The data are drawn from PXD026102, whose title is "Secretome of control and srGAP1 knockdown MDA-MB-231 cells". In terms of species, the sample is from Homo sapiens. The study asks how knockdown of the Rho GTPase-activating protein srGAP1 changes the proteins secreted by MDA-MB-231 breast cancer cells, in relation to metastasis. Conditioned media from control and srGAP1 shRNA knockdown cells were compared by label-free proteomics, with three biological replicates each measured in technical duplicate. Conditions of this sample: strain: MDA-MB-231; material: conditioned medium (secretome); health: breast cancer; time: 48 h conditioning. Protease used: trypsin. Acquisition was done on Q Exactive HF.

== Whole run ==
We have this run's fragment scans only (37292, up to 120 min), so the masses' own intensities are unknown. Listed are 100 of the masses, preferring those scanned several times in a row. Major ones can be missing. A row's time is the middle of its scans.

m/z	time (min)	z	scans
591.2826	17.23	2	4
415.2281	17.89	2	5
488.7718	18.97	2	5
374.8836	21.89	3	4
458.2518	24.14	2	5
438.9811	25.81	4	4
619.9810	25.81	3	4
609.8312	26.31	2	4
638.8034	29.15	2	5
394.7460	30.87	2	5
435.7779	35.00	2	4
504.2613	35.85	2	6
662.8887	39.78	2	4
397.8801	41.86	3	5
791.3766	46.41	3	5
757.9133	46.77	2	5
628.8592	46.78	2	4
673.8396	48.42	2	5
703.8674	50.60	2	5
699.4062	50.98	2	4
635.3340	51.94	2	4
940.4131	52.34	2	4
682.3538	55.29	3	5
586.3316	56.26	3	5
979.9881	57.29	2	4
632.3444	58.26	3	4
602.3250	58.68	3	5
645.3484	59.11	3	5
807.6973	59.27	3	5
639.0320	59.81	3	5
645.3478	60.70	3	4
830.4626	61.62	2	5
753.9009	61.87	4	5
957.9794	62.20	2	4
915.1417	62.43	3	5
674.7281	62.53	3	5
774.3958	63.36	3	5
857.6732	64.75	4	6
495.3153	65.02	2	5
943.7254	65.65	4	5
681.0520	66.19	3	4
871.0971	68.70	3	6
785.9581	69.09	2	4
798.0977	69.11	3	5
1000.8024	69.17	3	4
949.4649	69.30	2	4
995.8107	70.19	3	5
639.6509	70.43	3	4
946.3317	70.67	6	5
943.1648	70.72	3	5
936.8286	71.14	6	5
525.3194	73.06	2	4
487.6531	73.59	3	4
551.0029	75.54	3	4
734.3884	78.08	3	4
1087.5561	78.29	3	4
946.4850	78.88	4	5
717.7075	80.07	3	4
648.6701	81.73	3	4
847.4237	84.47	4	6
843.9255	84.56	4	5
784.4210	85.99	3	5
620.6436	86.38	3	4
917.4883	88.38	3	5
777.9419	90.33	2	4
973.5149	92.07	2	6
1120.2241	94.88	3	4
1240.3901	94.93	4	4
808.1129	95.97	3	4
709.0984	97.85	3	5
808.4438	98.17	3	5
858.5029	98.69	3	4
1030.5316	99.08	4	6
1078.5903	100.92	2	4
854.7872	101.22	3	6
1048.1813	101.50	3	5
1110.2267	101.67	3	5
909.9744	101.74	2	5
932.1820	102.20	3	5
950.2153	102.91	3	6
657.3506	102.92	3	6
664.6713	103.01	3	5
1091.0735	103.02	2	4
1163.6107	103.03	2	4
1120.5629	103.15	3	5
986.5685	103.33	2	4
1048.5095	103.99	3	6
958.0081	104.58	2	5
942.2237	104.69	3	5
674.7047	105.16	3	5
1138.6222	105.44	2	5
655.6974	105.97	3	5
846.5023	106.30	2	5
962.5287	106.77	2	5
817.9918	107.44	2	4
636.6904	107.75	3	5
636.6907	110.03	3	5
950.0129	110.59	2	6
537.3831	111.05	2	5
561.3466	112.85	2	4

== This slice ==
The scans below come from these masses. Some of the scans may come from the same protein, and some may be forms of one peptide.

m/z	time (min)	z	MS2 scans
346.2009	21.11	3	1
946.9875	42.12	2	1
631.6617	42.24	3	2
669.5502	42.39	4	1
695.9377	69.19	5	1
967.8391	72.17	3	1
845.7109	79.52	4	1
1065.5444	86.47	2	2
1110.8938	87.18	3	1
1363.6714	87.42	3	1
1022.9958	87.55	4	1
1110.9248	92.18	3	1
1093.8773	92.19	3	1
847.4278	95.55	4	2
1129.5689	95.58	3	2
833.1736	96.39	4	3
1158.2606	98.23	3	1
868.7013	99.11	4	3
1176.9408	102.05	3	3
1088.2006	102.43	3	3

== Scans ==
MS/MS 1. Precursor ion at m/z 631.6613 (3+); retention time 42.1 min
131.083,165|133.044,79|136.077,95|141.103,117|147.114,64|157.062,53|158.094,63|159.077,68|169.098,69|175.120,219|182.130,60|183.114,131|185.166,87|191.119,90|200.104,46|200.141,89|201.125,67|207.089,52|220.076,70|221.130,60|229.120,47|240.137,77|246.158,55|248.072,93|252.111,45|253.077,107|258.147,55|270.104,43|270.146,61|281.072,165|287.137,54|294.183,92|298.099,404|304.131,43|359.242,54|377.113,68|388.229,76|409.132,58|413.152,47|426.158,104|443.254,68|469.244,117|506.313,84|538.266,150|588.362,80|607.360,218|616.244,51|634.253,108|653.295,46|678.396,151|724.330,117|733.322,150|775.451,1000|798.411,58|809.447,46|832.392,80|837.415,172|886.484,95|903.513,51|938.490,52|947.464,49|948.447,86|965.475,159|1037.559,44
Candidate: SC(+57.02)EKEVVSAQPATFLAR (confidence 0.99)
Labelled peaks:
131.083,165 (int SA-CO)|133.044,79 (imm. C(cam))|136.077,95 (?)|141.103,117 (int PA-CO)|147.114,64 (?)|157.062,53 (?)|158.094,63 (y1-NH3)|159.077,68 (int SA)|169.098,69 (int PA)|175.120,219 (y1)|182.130,60 (?)|183.114,131 (?)|185.166,87 (?)|191.119,90 (?)|200.104,46 (int AQ)|200.141,89 (?)|201.125,67 (int EV-CO)|207.089,52 (?)|220.076,70 (a2)|221.130,60 (?)|229.120,47 (int EV)|240.137,77 (int EK-H2O)|246.158,55 (y2)|248.072,93 (b2)|252.111,45 (?)|253.077,107 (?)|258.147,55 (int EK)|270.104,43 (?)|270.146,61 (int PAT)|281.072,165 (?)|287.137,54 (int SAQ)|294.183,92 (?)|298.099,404 (?)|304.131,43 (?)|359.242,54 (y3)|377.113,68 (b3)|388.229,76 (y7^2)|409.132,58 (?)|413.152,47 (?)|426.158,104 (?)|443.254,68 (y8-H2O^2)|469.244,117 (?)|506.313,84 (y4)|538.266,150 (?)|588.362,80 (?)|607.360,218 (y5)|616.244,51 (b5-H2O)|634.253,108 (b5)|653.295,46 (?)|678.396,151 (y6)|724.330,117 (?)|733.322,150 (b6)|775.451,1000 (y7)|798.411,58 (?)|809.447,46 (?)|832.392,80 (b7)|837.415,172 (?)|886.484,95 (y8-NH3)|903.513,51 (y8)|938.490,52 (?)|947.464,49 (?)|948.447,86 (?)|965.475,159 (?)|1037.559,44 (?)

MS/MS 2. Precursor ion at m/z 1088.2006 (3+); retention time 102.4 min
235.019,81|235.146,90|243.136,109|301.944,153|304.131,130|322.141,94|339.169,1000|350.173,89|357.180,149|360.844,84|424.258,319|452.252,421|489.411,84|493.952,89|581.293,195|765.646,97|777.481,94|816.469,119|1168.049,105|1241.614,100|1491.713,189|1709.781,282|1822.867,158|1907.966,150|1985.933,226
Candidate: (-17.03)-QINLELYASYVYLSMSYYFDRDDVALK (confidence 0.90)
Labelled peaks:
235.019,81 (?)|235.146,90 (?)|243.136,109 (int LE)|301.944,153 (?)|304.131,130 (?)|322.141,94 (b3-NH3)|339.169,1000 (b3)|350.173,89 (int SYV)|357.180,149 (int NLE)|360.844,84 (?)|424.258,319 (a4)|452.252,421 (b4)|489.411,84 (?)|493.952,89 (?)|581.293,195 (b5)|765.646,97 (?)|777.481,94 (?)|816.469,119 (?)|1168.049,105 (y19^2)|1241.614,100 (y10)|1491.713,189 (y12)|1709.781,282 (y14)|1822.867,158 (y15)|1907.966,150 (?)|1985.933,226 (y16)

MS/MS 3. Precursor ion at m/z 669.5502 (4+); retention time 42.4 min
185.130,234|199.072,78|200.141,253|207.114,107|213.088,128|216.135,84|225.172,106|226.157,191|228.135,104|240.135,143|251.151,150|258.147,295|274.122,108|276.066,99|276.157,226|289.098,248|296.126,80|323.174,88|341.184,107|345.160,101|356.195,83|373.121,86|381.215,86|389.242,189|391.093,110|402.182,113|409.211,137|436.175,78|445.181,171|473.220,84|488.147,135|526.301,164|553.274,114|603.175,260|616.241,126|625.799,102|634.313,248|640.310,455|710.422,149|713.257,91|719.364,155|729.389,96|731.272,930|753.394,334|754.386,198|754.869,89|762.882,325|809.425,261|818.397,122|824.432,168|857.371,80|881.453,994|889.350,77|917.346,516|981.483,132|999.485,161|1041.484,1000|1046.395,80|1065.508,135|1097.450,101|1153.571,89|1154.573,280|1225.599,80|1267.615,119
Candidate: no confident match

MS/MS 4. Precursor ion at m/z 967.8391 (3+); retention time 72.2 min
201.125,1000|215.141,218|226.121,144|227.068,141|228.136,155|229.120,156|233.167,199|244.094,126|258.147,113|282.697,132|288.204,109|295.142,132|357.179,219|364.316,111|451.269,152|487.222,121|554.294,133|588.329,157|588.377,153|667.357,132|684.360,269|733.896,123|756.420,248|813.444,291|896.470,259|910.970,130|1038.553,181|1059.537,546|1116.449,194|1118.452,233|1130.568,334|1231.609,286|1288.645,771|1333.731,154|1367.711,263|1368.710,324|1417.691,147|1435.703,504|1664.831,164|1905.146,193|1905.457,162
Candidate: RLGFGGPAGPGASLEVFGTAYC(+57.02)TALYLR (confidence 0.90)
Labelled peaks:
201.125,1000 (int SL)|215.141,218 (?)|226.121,144 (int GPA)|227.068,141 (?)|228.136,155 (?)|229.120,156 (int EV)|233.167,199 (?)|244.094,126 (?)|258.147,113 (?)|282.697,132 (?)|288.204,109 (y2)|295.142,132 (?)|357.179,219 (?)|364.316,111 (?)|451.269,152 (y3)|487.222,121 (?)|554.294,133 (b13-H2O^2)|588.329,157 (b6)|588.377,153 (?)|667.357,132 (?)|684.360,269 (b15^2)|733.896,123 (b16^2)|756.420,248 (b8)|813.444,291 (b9)|896.470,259 (y7)|910.970,130 (?)|1038.553,181 (b12)|1059.537,546 (y8)|1116.449,194 (?)|1118.452,233 (?)|1130.568,334 (y9)|1231.609,286 (y10)|1288.645,771 (y11)|1333.731,154 (?)|1367.711,263 (b15)|1368.710,324 (b15 13C)|1417.691,147 (y12-H2O)|1435.703,504 (y12)|1664.831,164 (?)|1905.146,193 (?)|1905.457,162 (?)

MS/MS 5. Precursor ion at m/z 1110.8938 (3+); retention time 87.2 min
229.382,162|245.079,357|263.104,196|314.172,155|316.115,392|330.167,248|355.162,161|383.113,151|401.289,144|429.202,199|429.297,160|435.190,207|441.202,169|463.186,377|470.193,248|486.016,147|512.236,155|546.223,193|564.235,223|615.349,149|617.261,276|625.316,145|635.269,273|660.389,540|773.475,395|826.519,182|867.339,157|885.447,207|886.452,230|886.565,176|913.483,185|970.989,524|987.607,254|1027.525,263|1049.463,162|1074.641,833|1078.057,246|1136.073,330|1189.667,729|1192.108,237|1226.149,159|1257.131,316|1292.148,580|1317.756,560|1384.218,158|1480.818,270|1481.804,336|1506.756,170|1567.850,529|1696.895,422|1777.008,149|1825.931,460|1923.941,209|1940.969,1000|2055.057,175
Candidate: TAFDEAIAELDTLN(+0.98)EESYKDSTLIMQLLR (confidence 0.98)
Labelled peaks:
229.382,162 (?)|245.079,357 (int DE)|263.104,196 (int FD)|314.172,155 (int EAI)|316.115,392 (int DEA)|330.167,248 (int LDT)|355.162,161 (?)|383.113,151 (?)|401.289,144 (y3)|429.202,199 (int DEAI)|429.297,160 (?)|435.190,207 (b4)|441.202,169 (?)|463.186,377 (int AFDE)|470.193,248 (?)|486.016,147 (?)|512.236,155 (?)|546.223,193 (b5-H2O)|564.235,223 (b5)|615.349,149 (?)|617.261,276 (b6-H2O)|625.316,145 (?)|635.269,273 (b6)|660.389,540 (y5)|773.475,395 (y6)|826.519,182 (?)|867.339,157 (?)|885.447,207 (?)|886.452,230 (?)|886.565,176 (y7)|913.483,185 (y15^2)|970.989,524 (y16^2)|987.607,254 (y8)|1027.525,263 (y17^2)|1049.463,162 (?)|1074.641,833 (y9)|1078.057,246 (y18^2)|1136.073,330 (?)|1189.667,729 (y10)|1192.108,237 (y20^2)|1226.149,159 (?)|1257.131,316 (?)|1292.148,580 (y22^2)|1317.756,560 (y11)|1384.218,158 (y24^2)|1480.818,270 (y12)|1481.804,336 (?)|1506.756,170 (?)|1567.850,529 (y13)|1696.895,422 (y14)|1777.008,149 (?)|1825.931,460 (y15)|1923.941,209 (y16-NH3)|1940.969,1000 (y16)|2055.057,175 (?)

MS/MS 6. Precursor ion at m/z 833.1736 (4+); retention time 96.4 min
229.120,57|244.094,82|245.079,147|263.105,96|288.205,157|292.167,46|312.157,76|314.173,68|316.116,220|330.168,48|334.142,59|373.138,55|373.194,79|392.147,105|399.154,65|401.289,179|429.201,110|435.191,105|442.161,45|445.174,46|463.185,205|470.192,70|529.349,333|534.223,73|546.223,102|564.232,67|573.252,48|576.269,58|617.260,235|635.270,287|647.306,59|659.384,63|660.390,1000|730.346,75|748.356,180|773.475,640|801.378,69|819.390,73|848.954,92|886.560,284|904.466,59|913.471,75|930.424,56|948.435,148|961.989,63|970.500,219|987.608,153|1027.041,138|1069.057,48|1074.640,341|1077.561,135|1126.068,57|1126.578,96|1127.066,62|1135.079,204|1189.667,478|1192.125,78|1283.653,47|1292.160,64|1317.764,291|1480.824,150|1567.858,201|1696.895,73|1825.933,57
Against scan 5, the neutral mass is about 0.99 Da lighter. The peaks in common include scan 5's y9, y10, y11, y12, y13, y14, y15 and y15^2. Shifted by that mass, divided by the ion's charge: that scan's y16^2 to 970.500, y17^2 to 1027.041, y18^2 to 1077.561.
Candidate: TAFDEAIAELDTLNEESYKDSTLIMQLLR (confidence 0.99)
Labelled peaks:
229.120,57 (int LD)|244.094,82 (int NE)|245.079,147 (int DE)|263.105,96 (int FD)|288.205,157 (y2)|292.167,46 (a3)|312.157,76 (int LDT-H2O)|314.173,68 (int EAI)|316.116,220 (int DEA)|330.168,48 (int LDT)|334.142,59 (int AFD)|373.138,55 (int NEE)|373.194,79 (int IMQ)|392.147,105 (int FDE)|399.154,65 (?)|401.289,179 (y3)|429.201,110 (int DEAI)|435.191,105 (b4)|442.161,45 (?)|445.174,46 (?)|463.185,205 (int AFDE)|470.192,70 (?)|529.349,333 (y4)|534.223,73 (?)|546.223,102 (b5-H2O)|564.232,67 (b5)|573.252,48 (?)|576.269,58 (?)|617.260,235 (b6-H2O)|635.270,287 (b6)|647.306,59 (?)|659.384,63 (y11^2)|660.390,1000 (y5)|730.346,75 (b7-H2O)|748.356,180 (b7)|773.475,640 (y6)|801.378,69 (b8-H2O)|819.390,73 (b8)|848.954,92 (y14^2)|886.560,284 (y7)|904.466,59 (y15-H2O^2)|913.471,75 (y15^2)|930.424,56 (b9-H2O)|948.435,148 (b9)|961.989,63 (y16-NH3^2)|970.500,219 (y16^2)|987.608,153 (y8)|1027.041,138 (y17^2)|1069.057,48 (y18-NH3^2)|1074.640,341 (y9)|1077.561,135 (y18^2)|1126.068,57 (y19-H2O^2)|1126.578,96 (y19-H2O^2 13C)|1127.066,62 (?)|1135.079,204 (y19^2)|1189.667,478 (y10)|1192.125,78 (?)|1283.653,47 (?)|1292.160,64 (?)|1317.764,291 (y11)|1480.824,150 (y12)|1567.858,201 (y13)|1696.895,73 (y14)|1825.933,57 (y15)

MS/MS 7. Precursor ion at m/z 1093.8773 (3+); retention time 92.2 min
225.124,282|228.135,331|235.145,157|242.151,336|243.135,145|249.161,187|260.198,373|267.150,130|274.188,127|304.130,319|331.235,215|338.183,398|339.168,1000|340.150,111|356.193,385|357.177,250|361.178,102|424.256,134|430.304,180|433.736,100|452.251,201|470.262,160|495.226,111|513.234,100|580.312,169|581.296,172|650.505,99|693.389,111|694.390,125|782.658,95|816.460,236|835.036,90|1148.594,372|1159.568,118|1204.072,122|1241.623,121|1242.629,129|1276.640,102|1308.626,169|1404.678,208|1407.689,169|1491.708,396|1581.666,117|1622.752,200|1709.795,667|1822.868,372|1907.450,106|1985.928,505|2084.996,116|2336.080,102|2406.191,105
Compared with scan 2, this peptide measures about 17.03 Da heavier. Shared peaks include that scan's y10, y12, y14, y15 and y16. Moved by the same mass: that scan's b3 to 356.193.
Candidate: QINLELYASYVYLSMSYYFDRDDVALK (confidence 0.99)
Labelled peaks:
225.124,282 (b2-NH3)|228.135,331 (int IN)|235.145,157 (?)|242.151,336 (b2)|243.135,145 (int LE)|249.161,187 (?)|260.198,373 (y2)|267.150,130 (?)|274.188,127 (?)|304.130,319 (?)|331.235,215 (y3)|338.183,398 (b3-H2O)|339.168,1000 (b3-NH3)|340.150,111 (?)|356.193,385 (b3)|357.177,250 (int NLE)|361.178,102 (?)|424.256,134 (?)|430.304,180 (y4)|433.736,100 (?)|452.251,201 (b4-NH3)|470.262,160 (int INLE)|495.226,111 (int YLSM)|513.234,100 (int SYVY)|580.312,169 (b5-H2O)|581.296,172 (b5-NH3)|650.505,99 (?)|693.389,111 (b6-H2O)|694.390,125 (?)|782.658,95 (?)|816.460,236 (y7)|835.036,90 (?)|1148.594,372 (?)|1159.568,118 (?)|1204.072,122 (?)|1241.623,121 (y10)|1242.629,129 (y10 13C)|1276.640,102 (?)|1308.626,169 (?)|1404.678,208 (y11)|1407.689,169 (?)|1491.708,396 (y12)|1581.666,117 (?)|1622.752,200 (y13)|1709.795,667 (y14)|1822.868,372 (y15)|1907.450,106 (?)|1985.928,505 (y16)|2084.996,116 (y17)|2336.080,102 (?)|2406.191,105 (?)

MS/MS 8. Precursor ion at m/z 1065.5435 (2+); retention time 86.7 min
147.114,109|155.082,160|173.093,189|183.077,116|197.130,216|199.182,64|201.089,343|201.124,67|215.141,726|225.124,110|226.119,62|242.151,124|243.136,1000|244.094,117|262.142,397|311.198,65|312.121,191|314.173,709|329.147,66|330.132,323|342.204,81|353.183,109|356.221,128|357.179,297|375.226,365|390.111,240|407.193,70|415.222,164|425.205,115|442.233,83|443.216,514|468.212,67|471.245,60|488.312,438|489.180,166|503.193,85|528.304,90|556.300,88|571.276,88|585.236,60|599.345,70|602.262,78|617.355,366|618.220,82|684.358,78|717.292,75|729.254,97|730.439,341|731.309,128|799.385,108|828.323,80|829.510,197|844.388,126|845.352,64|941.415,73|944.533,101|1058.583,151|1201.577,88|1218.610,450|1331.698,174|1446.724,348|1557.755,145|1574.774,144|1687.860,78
Candidate: IEAELQDIC(+57.02)NDVLELLDK (confidence 0.99)
Labelled peaks:
147.114,109 (y1)|155.082,160 (?)|173.093,189 (int EA-CO)|183.077,116 (int EA-H2O)|197.130,216 (?)|199.182,64 (?)|201.089,343 (int EA)|201.124,67 (?)|215.141,726 (a2)|225.124,110 (b2-H2O)|226.119,62 (?)|242.151,124 (int LQ)|243.136,1000 (b2)|244.094,117 (int QD)|262.142,397 (y2)|311.198,65 (?)|312.121,191 (int EAE-H2O)|314.173,709 (b3)|329.147,66 (int NDV)|330.132,323 (int EAE)|342.204,81 (int VLE)|353.183,109 (?)|356.221,128 (int LEL)|357.179,297 (int LQD)|375.226,365 (y3)|390.111,240 (int C(+57.02)ND)|407.193,70 (?)|415.222,164 (a4)|425.205,115 (b4-H2O)|442.233,83 (int AELQ)|443.216,514 (b4)|468.212,67 (?)|471.245,60 (int ELLD)|488.312,438 (y4)|489.180,166 (int C(+57.02)NDV)|503.193,85 (int DIC(+57.02)N)|528.304,90 (a5)|556.300,88 (b5)|571.276,88 (?)|585.236,60 (?)|599.345,70 (y5-H2O)|602.262,78 (?)|617.355,366 (y5)|618.220,82 (?)|684.358,78 (b6)|717.292,75 (?)|729.254,97 (?)|730.439,341 (y6)|731.309,128 (?)|799.385,108 (b7)|828.323,80 (?)|829.510,197 (y7)|844.388,126 (?)|845.352,64 (?)|941.415,73 (?)|944.533,101 (y8)|1058.583,151 (y9)|1201.577,88 (y10-NH3)|1218.610,450 (y10)|1331.698,174 (y11)|1446.724,348 (y12)|1557.755,145 (y13-NH3)|1574.774,144 (y13)|1687.860,78 (y14)

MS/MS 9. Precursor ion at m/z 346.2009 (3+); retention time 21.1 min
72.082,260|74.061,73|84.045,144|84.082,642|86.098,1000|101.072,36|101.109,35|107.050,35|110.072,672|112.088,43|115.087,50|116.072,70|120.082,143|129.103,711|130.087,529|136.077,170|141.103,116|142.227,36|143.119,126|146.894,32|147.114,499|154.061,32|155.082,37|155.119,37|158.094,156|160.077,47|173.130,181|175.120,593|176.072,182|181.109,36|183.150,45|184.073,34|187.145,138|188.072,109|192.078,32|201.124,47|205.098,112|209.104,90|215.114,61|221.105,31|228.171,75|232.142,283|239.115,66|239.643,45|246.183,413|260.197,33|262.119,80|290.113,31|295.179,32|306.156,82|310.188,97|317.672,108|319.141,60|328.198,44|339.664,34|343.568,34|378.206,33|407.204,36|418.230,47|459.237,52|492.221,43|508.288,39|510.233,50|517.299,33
Candidate: LPAHTVGDVK (confidence 0.99)
Labelled peaks:
72.082,260 (imm. V)|74.061,73 (y1^2)|84.045,144 (?)|84.082,642 (imm. K-NH3)|86.098,1000 (imm. L/I)|101.072,36 (?)|101.109,35 (imm. K)|107.050,35 (?)|110.072,672 (imm. H)|112.088,43 (?)|115.087,50 (?)|116.072,70 (?)|120.082,143 (?)|129.103,711 (y1-H2O)|130.087,529 (y1-NH3)|136.077,170 (?)|141.103,116 (?)|142.227,36 (?)|143.119,126 (?)|146.894,32 (?)|147.114,499 (y1)|154.061,32 (?)|155.082,37 (?)|155.119,37 (?)|158.094,156 (?)|160.077,47 (?)|173.130,181 (int TV-CO)|175.120,593 (?)|176.072,182 (?)|181.109,36 (y3^2)|183.150,45 (a2)|184.073,34 (?)|187.145,138 (?)|188.072,109 (?)|192.078,32 (?)|201.124,47 (int TV)|205.098,112 (?)|209.104,90 (int AH)|215.114,61 (?)|221.105,31 (int HT-H2O)|228.171,75 (y2-H2O)|232.142,283 (?)|239.115,66 (int HT)|239.643,45 (?)|246.183,413 (y2)|260.197,33 (?)|262.119,80 (?)|290.113,31 (?)|295.179,32 (?)|306.156,82 (int PAH)|310.188,97 (b6^2)|317.672,108 (?)|319.141,60 (?)|328.198,44 (?)|339.664,34 (?)|343.568,34 (?)|378.206,33 (y7^2)|407.204,36 (int PAHT)|418.230,47 (y4)|459.237,52 (?)|492.221,43 (?)|508.288,39 (?)|510.233,50 (?)|517.299,33 (y5)

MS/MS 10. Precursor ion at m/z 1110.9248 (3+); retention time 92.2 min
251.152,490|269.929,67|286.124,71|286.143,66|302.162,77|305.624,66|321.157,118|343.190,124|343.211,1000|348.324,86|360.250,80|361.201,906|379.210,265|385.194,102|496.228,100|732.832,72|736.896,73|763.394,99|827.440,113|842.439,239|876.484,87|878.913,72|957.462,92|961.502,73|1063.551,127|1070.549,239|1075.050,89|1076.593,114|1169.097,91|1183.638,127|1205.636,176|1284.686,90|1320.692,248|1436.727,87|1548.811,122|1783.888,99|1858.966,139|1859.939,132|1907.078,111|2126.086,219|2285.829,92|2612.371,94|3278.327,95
Candidate: HLQPGMVLTVEPGIYFIDHLLDEALADPAR (confidence 0.90)
Labelled peaks:
251.152,490 (b2)|269.929,67 (?)|286.124,71 (int PGM)|286.143,66 (?)|302.162,77 (?)|305.624,66 (?)|321.157,118 (?)|343.190,124 (?)|343.211,1000 (y3)|348.324,86 (?)|360.250,80 (?)|361.201,906 (b3-H2O)|379.210,265 (b3)|385.194,102 (int PGMV)|496.228,100 (?)|732.832,72 (?)|736.896,73 (b14^2)|763.394,99 (b7)|827.440,113 (?)|842.439,239 (y8)|876.484,87 (b8)|878.913,72 (?)|957.462,92 (y9)|961.502,73 (?)|1063.551,127 (y19^2)|1070.549,239 (y10)|1075.050,89 (?)|1076.593,114 (b10)|1169.097,91 (y21-NH3^2)|1183.638,127 (y11)|1205.636,176 (b11)|1284.686,90 (y23^2)|1320.692,248 (y12)|1436.727,87 (?)|1548.811,122 (y14)|1783.888,99 (?)|1858.966,139 (y16)|1859.939,132 (?)|1907.078,111 (?)|2126.086,219 (y19)|2285.829,92 (?)|2612.371,94 (?)|3278.327,95 (?)

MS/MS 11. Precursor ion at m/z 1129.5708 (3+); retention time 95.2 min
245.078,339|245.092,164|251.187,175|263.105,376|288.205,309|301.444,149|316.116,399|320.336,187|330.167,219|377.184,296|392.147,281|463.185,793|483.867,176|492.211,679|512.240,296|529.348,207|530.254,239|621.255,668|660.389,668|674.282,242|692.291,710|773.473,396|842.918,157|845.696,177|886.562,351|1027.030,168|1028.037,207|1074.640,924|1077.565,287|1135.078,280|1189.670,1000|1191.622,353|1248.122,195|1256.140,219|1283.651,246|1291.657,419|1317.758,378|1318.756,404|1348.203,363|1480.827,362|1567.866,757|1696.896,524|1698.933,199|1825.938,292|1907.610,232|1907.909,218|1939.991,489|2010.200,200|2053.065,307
Relative to scan 6, the neutral mass is about 57.03 Da heavier. Recurring here: that scan's y10, y11, y12, y13, y14, y15, y18^2 and y19^2. Shifted by that mass: scan 6's b4 to 492.211, b5 to 621.255, b6 to 692.291.
Candidate: (+57.02)-TAFDEAIAELDTLNEESYKDSTLIMQLLR (confidence 0.50)
Labelled peaks:
245.078,339 (int DE)|245.092,164 (?)|251.187,175 (?)|263.105,376 (int FD)|288.205,309 (y2)|301.444,149 (?)|316.116,399 (int DEA)|320.336,187 (?)|330.167,219 (int LDT)|377.184,296 (b3)|392.147,281 (int FDE)|463.185,793 (int AFDE)|483.867,176 (?)|492.211,679 (b4)|512.240,296 (?)|529.348,207 (y4)|530.254,239 (?)|621.255,668 (b5)|660.389,668 (y5)|674.282,242 (b6-H2O)|692.291,710 (b6)|773.473,396 (y6)|842.918,157 (?)|845.696,177 (?)|886.562,351 (y7)|1027.030,168 (?)|1028.037,207 (?)|1074.640,924 (y9)|1077.565,287 (y18^2)|1135.078,280 (y19^2)|1189.670,1000 (y10)|1191.622,353 (y20^2)|1248.122,195 (?)|1256.140,219 (y21^2)|1283.651,246 (?)|1291.657,419 (y22^2)|1317.758,378 (y11)|1318.756,404 (y11 13C)|1348.203,363 (y23^2)|1480.827,362 (y12)|1567.866,757 (y13)|1696.896,524 (y14)|1698.933,199 (?)|1825.938,292 (y15)|1907.610,232 (?)|1907.909,218 (?)|1939.991,489 (y16)|2010.200,200 (?)|2053.065,307 (y17)

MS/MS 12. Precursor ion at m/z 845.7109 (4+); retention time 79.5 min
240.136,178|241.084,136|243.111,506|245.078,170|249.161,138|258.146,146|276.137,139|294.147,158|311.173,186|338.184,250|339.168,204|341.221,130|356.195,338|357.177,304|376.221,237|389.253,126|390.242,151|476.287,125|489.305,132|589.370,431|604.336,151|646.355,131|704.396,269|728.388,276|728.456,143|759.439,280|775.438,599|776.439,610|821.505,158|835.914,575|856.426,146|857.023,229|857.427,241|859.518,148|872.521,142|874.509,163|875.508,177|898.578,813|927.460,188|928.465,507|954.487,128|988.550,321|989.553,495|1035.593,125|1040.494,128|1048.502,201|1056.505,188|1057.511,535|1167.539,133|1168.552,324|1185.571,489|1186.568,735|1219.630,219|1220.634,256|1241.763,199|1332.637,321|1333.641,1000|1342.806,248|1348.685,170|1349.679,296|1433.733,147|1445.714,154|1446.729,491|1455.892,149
Candidate: EKYAVDDVQYVDEIASVLTSQKPSVLLTLR (confidence 0.90)
Labelled peaks:
240.136,178 (b2-H2O)|241.084,136 (?)|243.111,506 (?)|245.078,170 (?)|249.161,138 (?)|258.146,146 (b2)|276.137,139 (?)|294.147,158 (?)|311.173,186 (?)|338.184,250 (?)|339.168,204 (?)|341.221,130 (?)|356.195,338 (?)|357.177,304 (?)|376.221,237 (?)|389.253,126 (y3)|390.242,151 (?)|476.287,125 (?)|489.305,132 (?)|589.370,431 (?)|604.336,151 (?)|646.355,131 (?)|704.396,269 (?)|728.388,276 (?)|728.456,143 (y13^2)|759.439,280 (?)|775.438,599 (?)|776.439,610 (?)|821.505,158 (y15^2)|835.914,575 (?)|856.426,146 (?)|857.023,229 (y16^2)|857.427,241 (?)|859.518,148 (?)|872.521,142 (?)|874.509,163 (?)|875.508,177 (?)|898.578,813 (y8)|927.460,188 (?)|928.465,507 (?)|954.487,128 (?)|988.550,321 (?)|989.553,495 (?)|1035.593,125 (y19^2)|1040.494,128 (?)|1048.502,201 (b9)|1056.505,188 (?)|1057.511,535 (?)|1167.539,133 (?)|1168.552,324 (?)|1185.571,489 (?)|1186.568,735 (?)|1219.630,219 (?)|1220.634,256 (?)|1241.763,199 (y11)|1332.637,321 (?)|1333.641,1000 (?)|1342.806,248 (y12)|1348.685,170 (?)|1349.679,296 (?)|1433.733,147 (?)|1445.714,154 (?)|1446.729,491 (?)|1455.892,149 (y13)
Further peaks fit a co-eluting peptide: IIYLNQLLQEDSLNVADLTSLR/3 at m/z 844.47, with b3 390.242, y4 476.287, y5 589.370, y6 704.396, y7 775.438, y8 874.509, y9 988.550

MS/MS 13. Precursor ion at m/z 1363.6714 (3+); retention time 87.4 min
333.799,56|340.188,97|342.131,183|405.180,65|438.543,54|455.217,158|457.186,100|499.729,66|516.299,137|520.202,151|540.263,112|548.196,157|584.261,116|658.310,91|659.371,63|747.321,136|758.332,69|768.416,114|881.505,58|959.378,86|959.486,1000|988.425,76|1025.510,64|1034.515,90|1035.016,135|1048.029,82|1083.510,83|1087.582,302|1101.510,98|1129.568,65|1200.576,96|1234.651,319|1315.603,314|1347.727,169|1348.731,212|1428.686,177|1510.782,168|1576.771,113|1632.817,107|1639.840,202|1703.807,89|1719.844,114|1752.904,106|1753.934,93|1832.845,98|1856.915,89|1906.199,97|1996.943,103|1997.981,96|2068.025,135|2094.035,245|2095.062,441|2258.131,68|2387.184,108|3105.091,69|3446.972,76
Candidate: SYC(+57.02)HPIETLVDIFQEYPDEIEYIFKPSC(+57.02)VPLMR (confidence 0.99)
Labelled peaks:
333.799,56 (?)|340.188,97 (int PIE)|342.131,183 (int PDE)|405.180,65 (int FQE)|438.543,54 (?)|455.217,158 (int PDEI)|457.186,100 (?)|499.729,66 (?)|516.299,137 (y4)|520.202,151 (a4)|540.263,112 (?)|548.196,157 (b4)|584.261,116 (int PDEIE)|658.310,91 (b11^2)|659.371,63 (?)|747.321,136 (int PDEIEY)|758.332,69 (b6)|768.416,114 (?)|881.505,58 (?)|959.378,86 (?)|959.486,1000 (y8)|988.425,76 (b8)|1025.510,64 (?)|1034.515,90 (?)|1035.016,135 (?)|1048.029,82 (?)|1083.510,83 (b9-H2O)|1087.582,302 (y9)|1101.510,98 (b9)|1129.568,65 (?)|1200.576,96 (b10)|1234.651,319 (y10)|1315.603,314 (b11)|1347.727,169 (y11)|1348.731,212 (y11 13C)|1428.686,177 (b12)|1510.782,168 (y12)|1576.771,113 (?)|1632.817,107 (?)|1639.840,202 (y13)|1703.807,89 (b14)|1719.844,114 (?)|1752.904,106 (y14)|1753.934,93 (?)|1832.845,98 (b15)|1856.915,89 (?)|1906.199,97 (?)|1996.943,103 (?)|1997.981,96 (?)|2068.025,135 (?)|2094.035,245 (y17)|2095.062,441 (?)|2258.131,68 (?)|2387.184,108 (?)|3105.091,69 (?)|3446.972,76 (?)

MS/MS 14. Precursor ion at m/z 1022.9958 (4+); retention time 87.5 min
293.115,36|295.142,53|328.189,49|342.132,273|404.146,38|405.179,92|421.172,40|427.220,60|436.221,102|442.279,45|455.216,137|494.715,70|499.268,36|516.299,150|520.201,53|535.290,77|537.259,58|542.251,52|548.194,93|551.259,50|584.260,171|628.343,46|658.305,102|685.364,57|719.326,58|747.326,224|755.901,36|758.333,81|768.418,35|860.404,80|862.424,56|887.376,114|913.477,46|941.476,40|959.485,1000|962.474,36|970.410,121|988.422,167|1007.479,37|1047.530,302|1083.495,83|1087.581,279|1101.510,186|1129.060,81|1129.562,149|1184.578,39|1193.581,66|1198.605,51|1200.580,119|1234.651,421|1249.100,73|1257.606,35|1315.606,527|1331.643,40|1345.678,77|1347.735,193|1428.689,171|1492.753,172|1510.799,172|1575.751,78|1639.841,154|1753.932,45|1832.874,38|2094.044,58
The same neutral mass as scan 13, in a different charge state and at about the same time. The peaks in common include scan 13's y4, y8, y9, y10, y11, y12, y13 and y17.
Candidate: SYC(+57.02)HPIETLVDIFQEYPDEIEYIFKPSC(+57.02)VPLMR (confidence 0.90)
Labelled peaks:
293.115,36 (int EY)|295.142,53 (?)|328.189,49 (int LVD)|342.132,273 (int PDE)|404.146,38 (?)|405.179,92 (int FQE)|421.172,40 (int QEY)|427.220,60 (?)|436.221,102 (?)|442.279,45 (?)|455.216,137 (int PDEI)|494.715,70 (b8^2)|499.268,36 (y4-NH3)|516.299,150 (y4)|520.201,53 (a4)|535.290,77 (y9-H2O^2)|537.259,58 (?)|542.251,52 (b9-H2O^2)|548.194,93 (b4)|551.259,50 (b9^2)|584.260,171 (int PDEIE)|628.343,46 (?)|658.305,102 (b11^2)|685.364,57 (?)|719.326,58 (?)|747.326,224 (int PDEIEY)|755.901,36 (y12^2)|758.333,81 (b6)|768.418,35 (?)|860.404,80 (?)|862.424,56 (y7)|887.376,114 (b7)|913.477,46 (?)|941.476,40 (?)|959.485,1000 (y8)|962.474,36 (?)|970.410,121 (b8-H2O)|988.422,167 (b8)|1007.479,37 (?)|1047.530,302 (y17^2)|1083.495,83 (b9-H2O)|1087.581,279 (y9)|1101.510,186 (b9)|1129.060,81 (y18^2)|1129.562,149 (y18^2 13C)|1184.578,39 (y19-H2O^2)|1193.581,66 (y19^2)|1198.605,51 (?)|1200.580,119 (b10)|1234.651,421 (y10)|1249.100,73 (y20-NH3^2)|1257.606,35 (y20^2)|1315.606,527 (b11)|1331.643,40 (?)|1345.678,77 (?)|1347.735,193 (y11)|1428.689,171 (b12)|1492.753,172 (?)|1510.799,172 (y12)|1575.751,78 (b13)|1639.841,154 (y13)|1753.932,45 (?)|1832.874,38 (b15)|2094.044,58 (y17)

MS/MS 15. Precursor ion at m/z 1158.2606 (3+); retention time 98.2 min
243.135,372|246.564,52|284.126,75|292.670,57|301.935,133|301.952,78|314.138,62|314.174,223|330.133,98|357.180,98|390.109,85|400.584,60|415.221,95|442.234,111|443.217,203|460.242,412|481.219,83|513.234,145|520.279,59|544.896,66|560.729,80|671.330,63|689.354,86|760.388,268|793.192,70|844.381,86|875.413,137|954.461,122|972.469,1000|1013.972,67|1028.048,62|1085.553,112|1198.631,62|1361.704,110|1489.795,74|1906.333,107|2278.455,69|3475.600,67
Compared with scan 8, this peptide measures about 1342.69 Da heavier. The peaks in common include scan 8's b2, b3 and b4. Moved by the same mass: scan 8's y1 to 1489.795 (y13 here).
Candidate: IEAELQDIC(+57.02)NDVLELLDKYLIPN(+0.98)ATQPESK (confidence 0.90)
Labelled peaks:
243.135,372 (b2)|246.564,52 (?)|284.126,75 (int PN(+0.98)A)|292.670,57 (?)|301.935,133 (?)|301.952,78 (?)|314.138,62 (int PES)|314.174,223 (b3)|330.133,98 (int EAE)|357.180,98 (int LQD)|390.109,85 (int C(+57.02)ND)|400.584,60 (?)|415.221,95 (a4)|442.234,111 (y4-H2O)|443.217,203 (b4)|460.242,412 (y4)|481.219,83 (?)|513.234,145 (int PN(+0.98)ATQ)|520.279,59 (int LDKY)|544.896,66 (?)|560.729,80 (?)|671.330,63 (?)|689.354,86 (y6)|760.388,268 (y7)|793.192,70 (?)|844.381,86 (?)|875.413,137 (y8)|954.461,122 (y9-H2O)|972.469,1000 (y9)|1013.972,67 (?)|1028.048,62 (?)|1085.553,112 (y10)|1198.631,62 (y11)|1361.704,110 (y12)|1489.795,74 (y13)|1906.333,107 (?)|2278.455,69 (?)|3475.600,67 (?)

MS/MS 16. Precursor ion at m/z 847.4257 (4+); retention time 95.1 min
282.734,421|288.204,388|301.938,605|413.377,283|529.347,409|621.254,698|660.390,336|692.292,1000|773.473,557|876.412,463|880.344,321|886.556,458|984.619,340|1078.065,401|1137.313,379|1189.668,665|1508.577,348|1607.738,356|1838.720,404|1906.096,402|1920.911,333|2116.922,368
Candidate: (+57.02)-TAFDEAIAELDTLNEESYKDSTLIMQLLR (confidence 0.30)
Labelled peaks:
282.734,421 (?)|288.204,388 (y2)|301.938,605 (?)|413.377,283 (?)|529.347,409 (y4)|621.254,698 (b5)|660.390,336 (y5)|692.292,1000 (b6)|773.473,557 (y6)|876.412,463 (b8)|880.344,321 (?)|886.556,458 (y7)|984.619,340 (?)|1078.065,401 (?)|1137.313,379 (?)|1189.668,665 (y10)|1508.577,348 (?)|1607.738,356 (?)|1838.720,404 (?)|1906.096,402 (?)|1920.911,333 (?)|2116.922,368 (?)

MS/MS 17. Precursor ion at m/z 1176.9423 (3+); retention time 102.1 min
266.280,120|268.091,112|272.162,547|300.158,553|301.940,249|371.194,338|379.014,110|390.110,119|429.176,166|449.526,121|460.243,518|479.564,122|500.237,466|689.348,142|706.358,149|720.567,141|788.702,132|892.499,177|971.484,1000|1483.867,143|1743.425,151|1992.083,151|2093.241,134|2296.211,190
Candidate: (+57.02)-IEAELQDIC(+57.02)NDVLELLDKYLIPNATQPESK (confidence 0.35)
Labelled peaks:
266.280,120 (?)|268.091,112 (?)|272.162,547 (a2)|300.158,553 (b2)|301.940,249 (?)|371.194,338 (b3)|379.014,110 (?)|390.110,119 (int C(+57.02)ND)|429.176,166 (?)|449.526,121 (?)|460.243,518 (y4)|479.564,122 (?)|500.237,466 (b4)|689.348,142 (y6)|706.358,149 (?)|720.567,141 (?)|788.702,132 (?)|892.499,177 (?)|971.484,1000 (y9)|1483.867,143 (?)|1743.425,151 (?)|1992.083,151 (?)|2093.241,134 (?)|2296.211,190 (?)

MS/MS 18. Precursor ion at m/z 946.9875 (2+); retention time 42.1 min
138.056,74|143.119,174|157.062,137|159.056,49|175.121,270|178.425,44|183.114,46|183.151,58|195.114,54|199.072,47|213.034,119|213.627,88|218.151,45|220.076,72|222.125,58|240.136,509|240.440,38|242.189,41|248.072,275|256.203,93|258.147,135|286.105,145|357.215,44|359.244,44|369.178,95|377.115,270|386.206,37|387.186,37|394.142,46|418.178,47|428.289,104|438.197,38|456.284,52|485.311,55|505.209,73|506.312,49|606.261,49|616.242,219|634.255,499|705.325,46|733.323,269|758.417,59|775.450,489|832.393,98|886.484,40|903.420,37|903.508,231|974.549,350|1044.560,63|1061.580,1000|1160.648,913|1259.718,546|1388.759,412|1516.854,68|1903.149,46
Same neutral mass as scan 1, at another charge and at about the same time. Recurring here: that scan's b5, b6, b7, y1, y3, y4, y7 and y8.
Candidate: SC(+57.02)EKEVVSAQPATFLAR (confidence 0.99)
Labelled peaks:
138.056,74 (?)|143.119,174 (?)|157.062,137 (?)|159.056,49 (?)|175.121,270 (y1)|178.425,44 (?)|183.114,46 (?)|183.151,58 (?)|195.114,54 (?)|199.072,47 (?)|213.034,119 (?)|213.627,88 (?)|218.151,45 (?)|220.076,72 (a2)|222.125,58 (?)|240.136,509 (int EK-H2O)|240.440,38 (?)|242.189,41 (?)|248.072,275 (b2)|256.203,93 (?)|258.147,135 (int EK)|286.105,145 (?)|357.215,44 (int KEV)|359.244,44 (y3)|369.178,95 (?)|377.115,270 (b3)|386.206,37 (int VSAQ)|387.186,37 (?)|394.142,46 (?)|418.178,47 (int C(+57.02)EK)|428.289,104 (?)|438.197,38 (?)|456.284,52 (int KEVV)|485.311,55 (?)|505.209,73 (b4)|506.312,49 (y4)|606.261,49 (a5)|616.242,219 (b5-H2O)|634.255,499 (b5)|705.325,46 (a6)|733.323,269 (b6)|758.417,59 (y7-NH3)|775.450,489 (y7)|832.393,98 (b7)|886.484,40 (y8-NH3)|903.420,37 (?)|903.508,231 (y8)|974.549,350 (y9)|1044.560,63 (y10-NH3)|1061.580,1000 (y10)|1160.648,913 (y11)|1259.718,546 (y12)|1388.759,412 (y13)|1516.854,68 (y14)|1903.149,46 (?)

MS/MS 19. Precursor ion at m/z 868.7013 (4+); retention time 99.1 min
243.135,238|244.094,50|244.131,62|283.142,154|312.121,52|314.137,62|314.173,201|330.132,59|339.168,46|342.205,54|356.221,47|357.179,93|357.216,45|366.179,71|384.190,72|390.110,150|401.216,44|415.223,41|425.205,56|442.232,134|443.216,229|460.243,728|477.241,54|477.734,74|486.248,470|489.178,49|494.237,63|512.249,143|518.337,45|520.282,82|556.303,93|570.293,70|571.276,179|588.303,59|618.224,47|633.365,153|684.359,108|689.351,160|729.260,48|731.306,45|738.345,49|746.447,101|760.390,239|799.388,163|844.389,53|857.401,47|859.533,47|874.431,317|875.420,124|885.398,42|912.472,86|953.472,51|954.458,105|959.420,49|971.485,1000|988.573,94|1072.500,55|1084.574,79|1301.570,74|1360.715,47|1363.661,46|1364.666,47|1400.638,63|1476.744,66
Relative to scan 15, the neutral mass is about 0.98 Da lighter. The peaks in common include that scan's b2, b3, b4, y4, y6 and y7. Moved by the same mass: scan 15's y8 to 874.431, y9 to 971.485, y10 to 1084.574, y12 to 1360.715.
Candidate: IEAELQDIC(+57.02)NDVLELLDKYLIPNATQPESK (confidence 0.99)
Labelled peaks:
243.135,238 (b2)|244.094,50 (int QD)|244.131,62 (int DK)|283.142,154 (int PNA)|312.121,52 (int EAE-H2O)|314.137,62 (int PES)|314.173,201 (b3)|330.132,59 (int EAE)|339.168,46 (?)|342.205,54 (int VLE)|356.221,47 (int LEL)|357.179,93 (int LQD)|357.216,45 (int LDK)|366.179,71 (?)|384.190,72 (int PNAT)|390.110,150 (int C(+57.02)ND)|401.216,44 (?)|415.223,41 (a4)|425.205,56 (b4-H2O)|442.232,134 (y4-H2O)|443.216,229 (b4)|460.243,728 (y4)|477.241,54 (y9-H2O^2)|477.734,74 (y9-NH3^2)|486.248,470 (y9^2)|489.178,49 (int C(+57.02)NDV)|494.237,63 (?)|512.249,143 (int PNATQ)|518.337,45 (int KYLI)|520.282,82 (int LDKY)|556.303,93 (b5)|570.293,70 (y5-H2O)|571.276,179 (y5-NH3)|588.303,59 (y5)|618.224,47 (?)|633.365,153 (?)|684.359,108 (b6)|689.351,160 (y6)|729.260,48 (?)|731.306,45 (?)|738.345,49 (?)|746.447,101 (?)|760.390,239 (y7)|799.388,163 (b7)|844.389,53 (?)|857.401,47 (y8-NH3)|859.533,47 (?)|874.431,317 (y8)|875.420,124 (?)|885.398,42 (?)|912.472,86 (b8)|953.472,51 (y9-H2O)|954.458,105 (y9-NH3)|959.420,49 (?)|971.485,1000 (y9)|988.573,94 (?)|1072.500,55 (b9)|1084.574,79 (y10)|1301.570,74 (b11)|1360.715,47 (y12)|1363.661,46 (?)|1364.666,47 (?)|1400.638,63 (b12)|1476.744,66 (?)

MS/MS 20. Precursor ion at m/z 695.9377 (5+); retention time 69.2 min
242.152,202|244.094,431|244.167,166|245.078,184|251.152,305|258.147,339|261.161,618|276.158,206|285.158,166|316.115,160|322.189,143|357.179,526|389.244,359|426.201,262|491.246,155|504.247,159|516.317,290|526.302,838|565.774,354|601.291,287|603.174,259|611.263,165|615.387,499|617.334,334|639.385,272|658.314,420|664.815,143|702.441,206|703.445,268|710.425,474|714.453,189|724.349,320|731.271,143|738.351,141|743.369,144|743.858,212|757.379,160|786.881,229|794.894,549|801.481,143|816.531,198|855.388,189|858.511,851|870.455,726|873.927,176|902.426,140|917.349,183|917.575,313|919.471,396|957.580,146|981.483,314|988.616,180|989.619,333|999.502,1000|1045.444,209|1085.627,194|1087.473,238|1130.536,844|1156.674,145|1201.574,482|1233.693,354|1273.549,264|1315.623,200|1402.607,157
Candidate: IFLQDIKKPDC(+57.02)DDWESGLNAMEC(+57.02)ALHLEK (confidence 0.99)
Labelled peaks:
242.152,202 (int LQ)|244.094,431 (int QD)|244.167,166 (?)|245.078,184 (?)|251.152,305 (int LH)|258.147,339 (y2-H2O)|261.161,618 (b2)|276.158,206 (y2)|285.158,166 (int GLN)|316.115,160 (?)|322.189,143 (int ALH)|357.179,526 (int LQD)|389.244,359 (y3)|426.201,262 (?)|491.246,155 (y8-H2O^2)|504.247,159 (int FLQD)|516.317,290 (?)|526.302,838 (y4)|565.774,354 (y9^2)|601.291,287 (y10^2)|603.174,259 (int PDC(+57.02)DD)|611.263,165 (?)|615.387,499 (?)|617.334,334 (b5)|639.385,272 (y5)|658.314,420 (y11^2)|664.815,143 (?)|702.441,206 (?)|703.445,268 (?)|710.425,474 (y6)|714.453,189 (?)|724.349,320 (?)|731.271,143 (?)|738.351,141 (?)|743.369,144 (y13^2)|743.858,212 (?)|757.379,160 (?)|786.881,229 (y14^2)|794.894,549 (b13^2)|801.481,143 (?)|816.531,198 (?)|855.388,189 (?)|858.511,851 (b7)|870.455,726 (y7)|873.927,176 (?)|902.426,140 (?)|917.349,183 (?)|917.575,313 (?)|919.471,396 (?)|957.580,146 (?)|981.483,314 (y8-H2O)|988.616,180 (?)|989.619,333 (?)|999.502,1000 (y8)|1045.444,209 (?)|1085.627,194 (?)|1087.473,238 (?)|1130.536,844 (y9)|1156.674,145 (?)|1201.574,482 (y10)|1233.693,354 (?)|1273.549,264 (?)|1315.623,200 (y11)|1402.607,157 (?)

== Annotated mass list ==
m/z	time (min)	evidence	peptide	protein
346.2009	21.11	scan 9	LPAHTVGDVK	GRN
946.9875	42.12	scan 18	SC(+57.02)EKEVVSAQPATFLAR	GRN
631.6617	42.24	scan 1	SC(+57.02)EKEVVSAQPATFLAR	GRN
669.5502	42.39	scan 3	no label	-
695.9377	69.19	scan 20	IFLQDIKKPDC(+57.02)DDWESGLNAMEC(+57.02)ALHLEK	FTH1
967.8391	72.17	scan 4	RLGFGGPAGPGASLEVFGTAYC(+57.02)TALYLR	PGP
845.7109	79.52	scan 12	EKYAVDDVQYVDEIASVLTSQKPSVLLTLR	PEPD
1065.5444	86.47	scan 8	IEAELQDIC(+57.02)NDVLELLDK	YWHAB
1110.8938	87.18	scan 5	TAFDEAIAELDTLN(+0.98)EESYKDSTLIMQLLR	YWHAB
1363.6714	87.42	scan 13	SYC(+57.02)HPIETLVDIFQEYPDEIEYIFKPSC(+57.02)VPLMR	VEGFA (or a close relative)
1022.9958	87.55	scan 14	SYC(+57.02)HPIETLVDIFQEYPDEIEYIFKPSC(+57.02)VPLMR	VEGFA (or a close relative)
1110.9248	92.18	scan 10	HLQPGMVLTVEPGIYFIDHLLDEALADPAR	PEPD
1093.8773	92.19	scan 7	QINLELYASYVYLSMSYYFDRDDVALK	FTH1
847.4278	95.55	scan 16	(+57.02)-TAFDEAIAELDTLNEESYKDSTLIMQLLR (only a guess)	YWHAB, if the peptide is right
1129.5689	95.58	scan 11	(+57.02)-TAFDEAIAELDTLNEESYKDSTLIMQLLR (uncertain)	YWHAB, if the peptide is right
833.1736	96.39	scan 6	TAFDEAIAELDTLNEESYKDSTLIMQLLR	YWHAB
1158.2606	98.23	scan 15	IEAELQDIC(+57.02)NDVLELLDKYLIPN(+0.98)ATQPESK	YWHAB
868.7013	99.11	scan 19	IEAELQDIC(+57.02)NDVLELLDKYLIPNATQPESK	YWHAB
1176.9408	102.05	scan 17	(+57.02)-IEAELQDIC(+57.02)NDVLELLDKYLIPNATQPESK (only a guess)	YWHAB, if the peptide is right
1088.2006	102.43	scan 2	(-17.03)-QINLELYASYVYLSMSYYFDRDDVALK	FTH1

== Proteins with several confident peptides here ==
- Scans 1, 9 and 18: 2 peptides of Progranulin (GRN, P28799). These scans cover residues 274-283 and 494-510 of its 593 residues.
- Scans 2, 7 and 20: 2 peptides of Ferritin heavy chain (FTH1, P02794). These scans cover residues 24-50 and 81-109 of its 183 residues.
- Scans 5, 6, 8, 15 and 19: 3 peptides of 14-3-3 protein beta/alpha (YWHAB, P31946). These scans cover residues 88-117 and 196-224 of its 246 residues. Scans 11, 16 and 17 may belong here too.
- Scans 10 and 12: 2 peptides of Xaa-Pro dipeptidase (PEPD, P12955). These scans cover residues 119-148 and 402-431 of its 493 residues.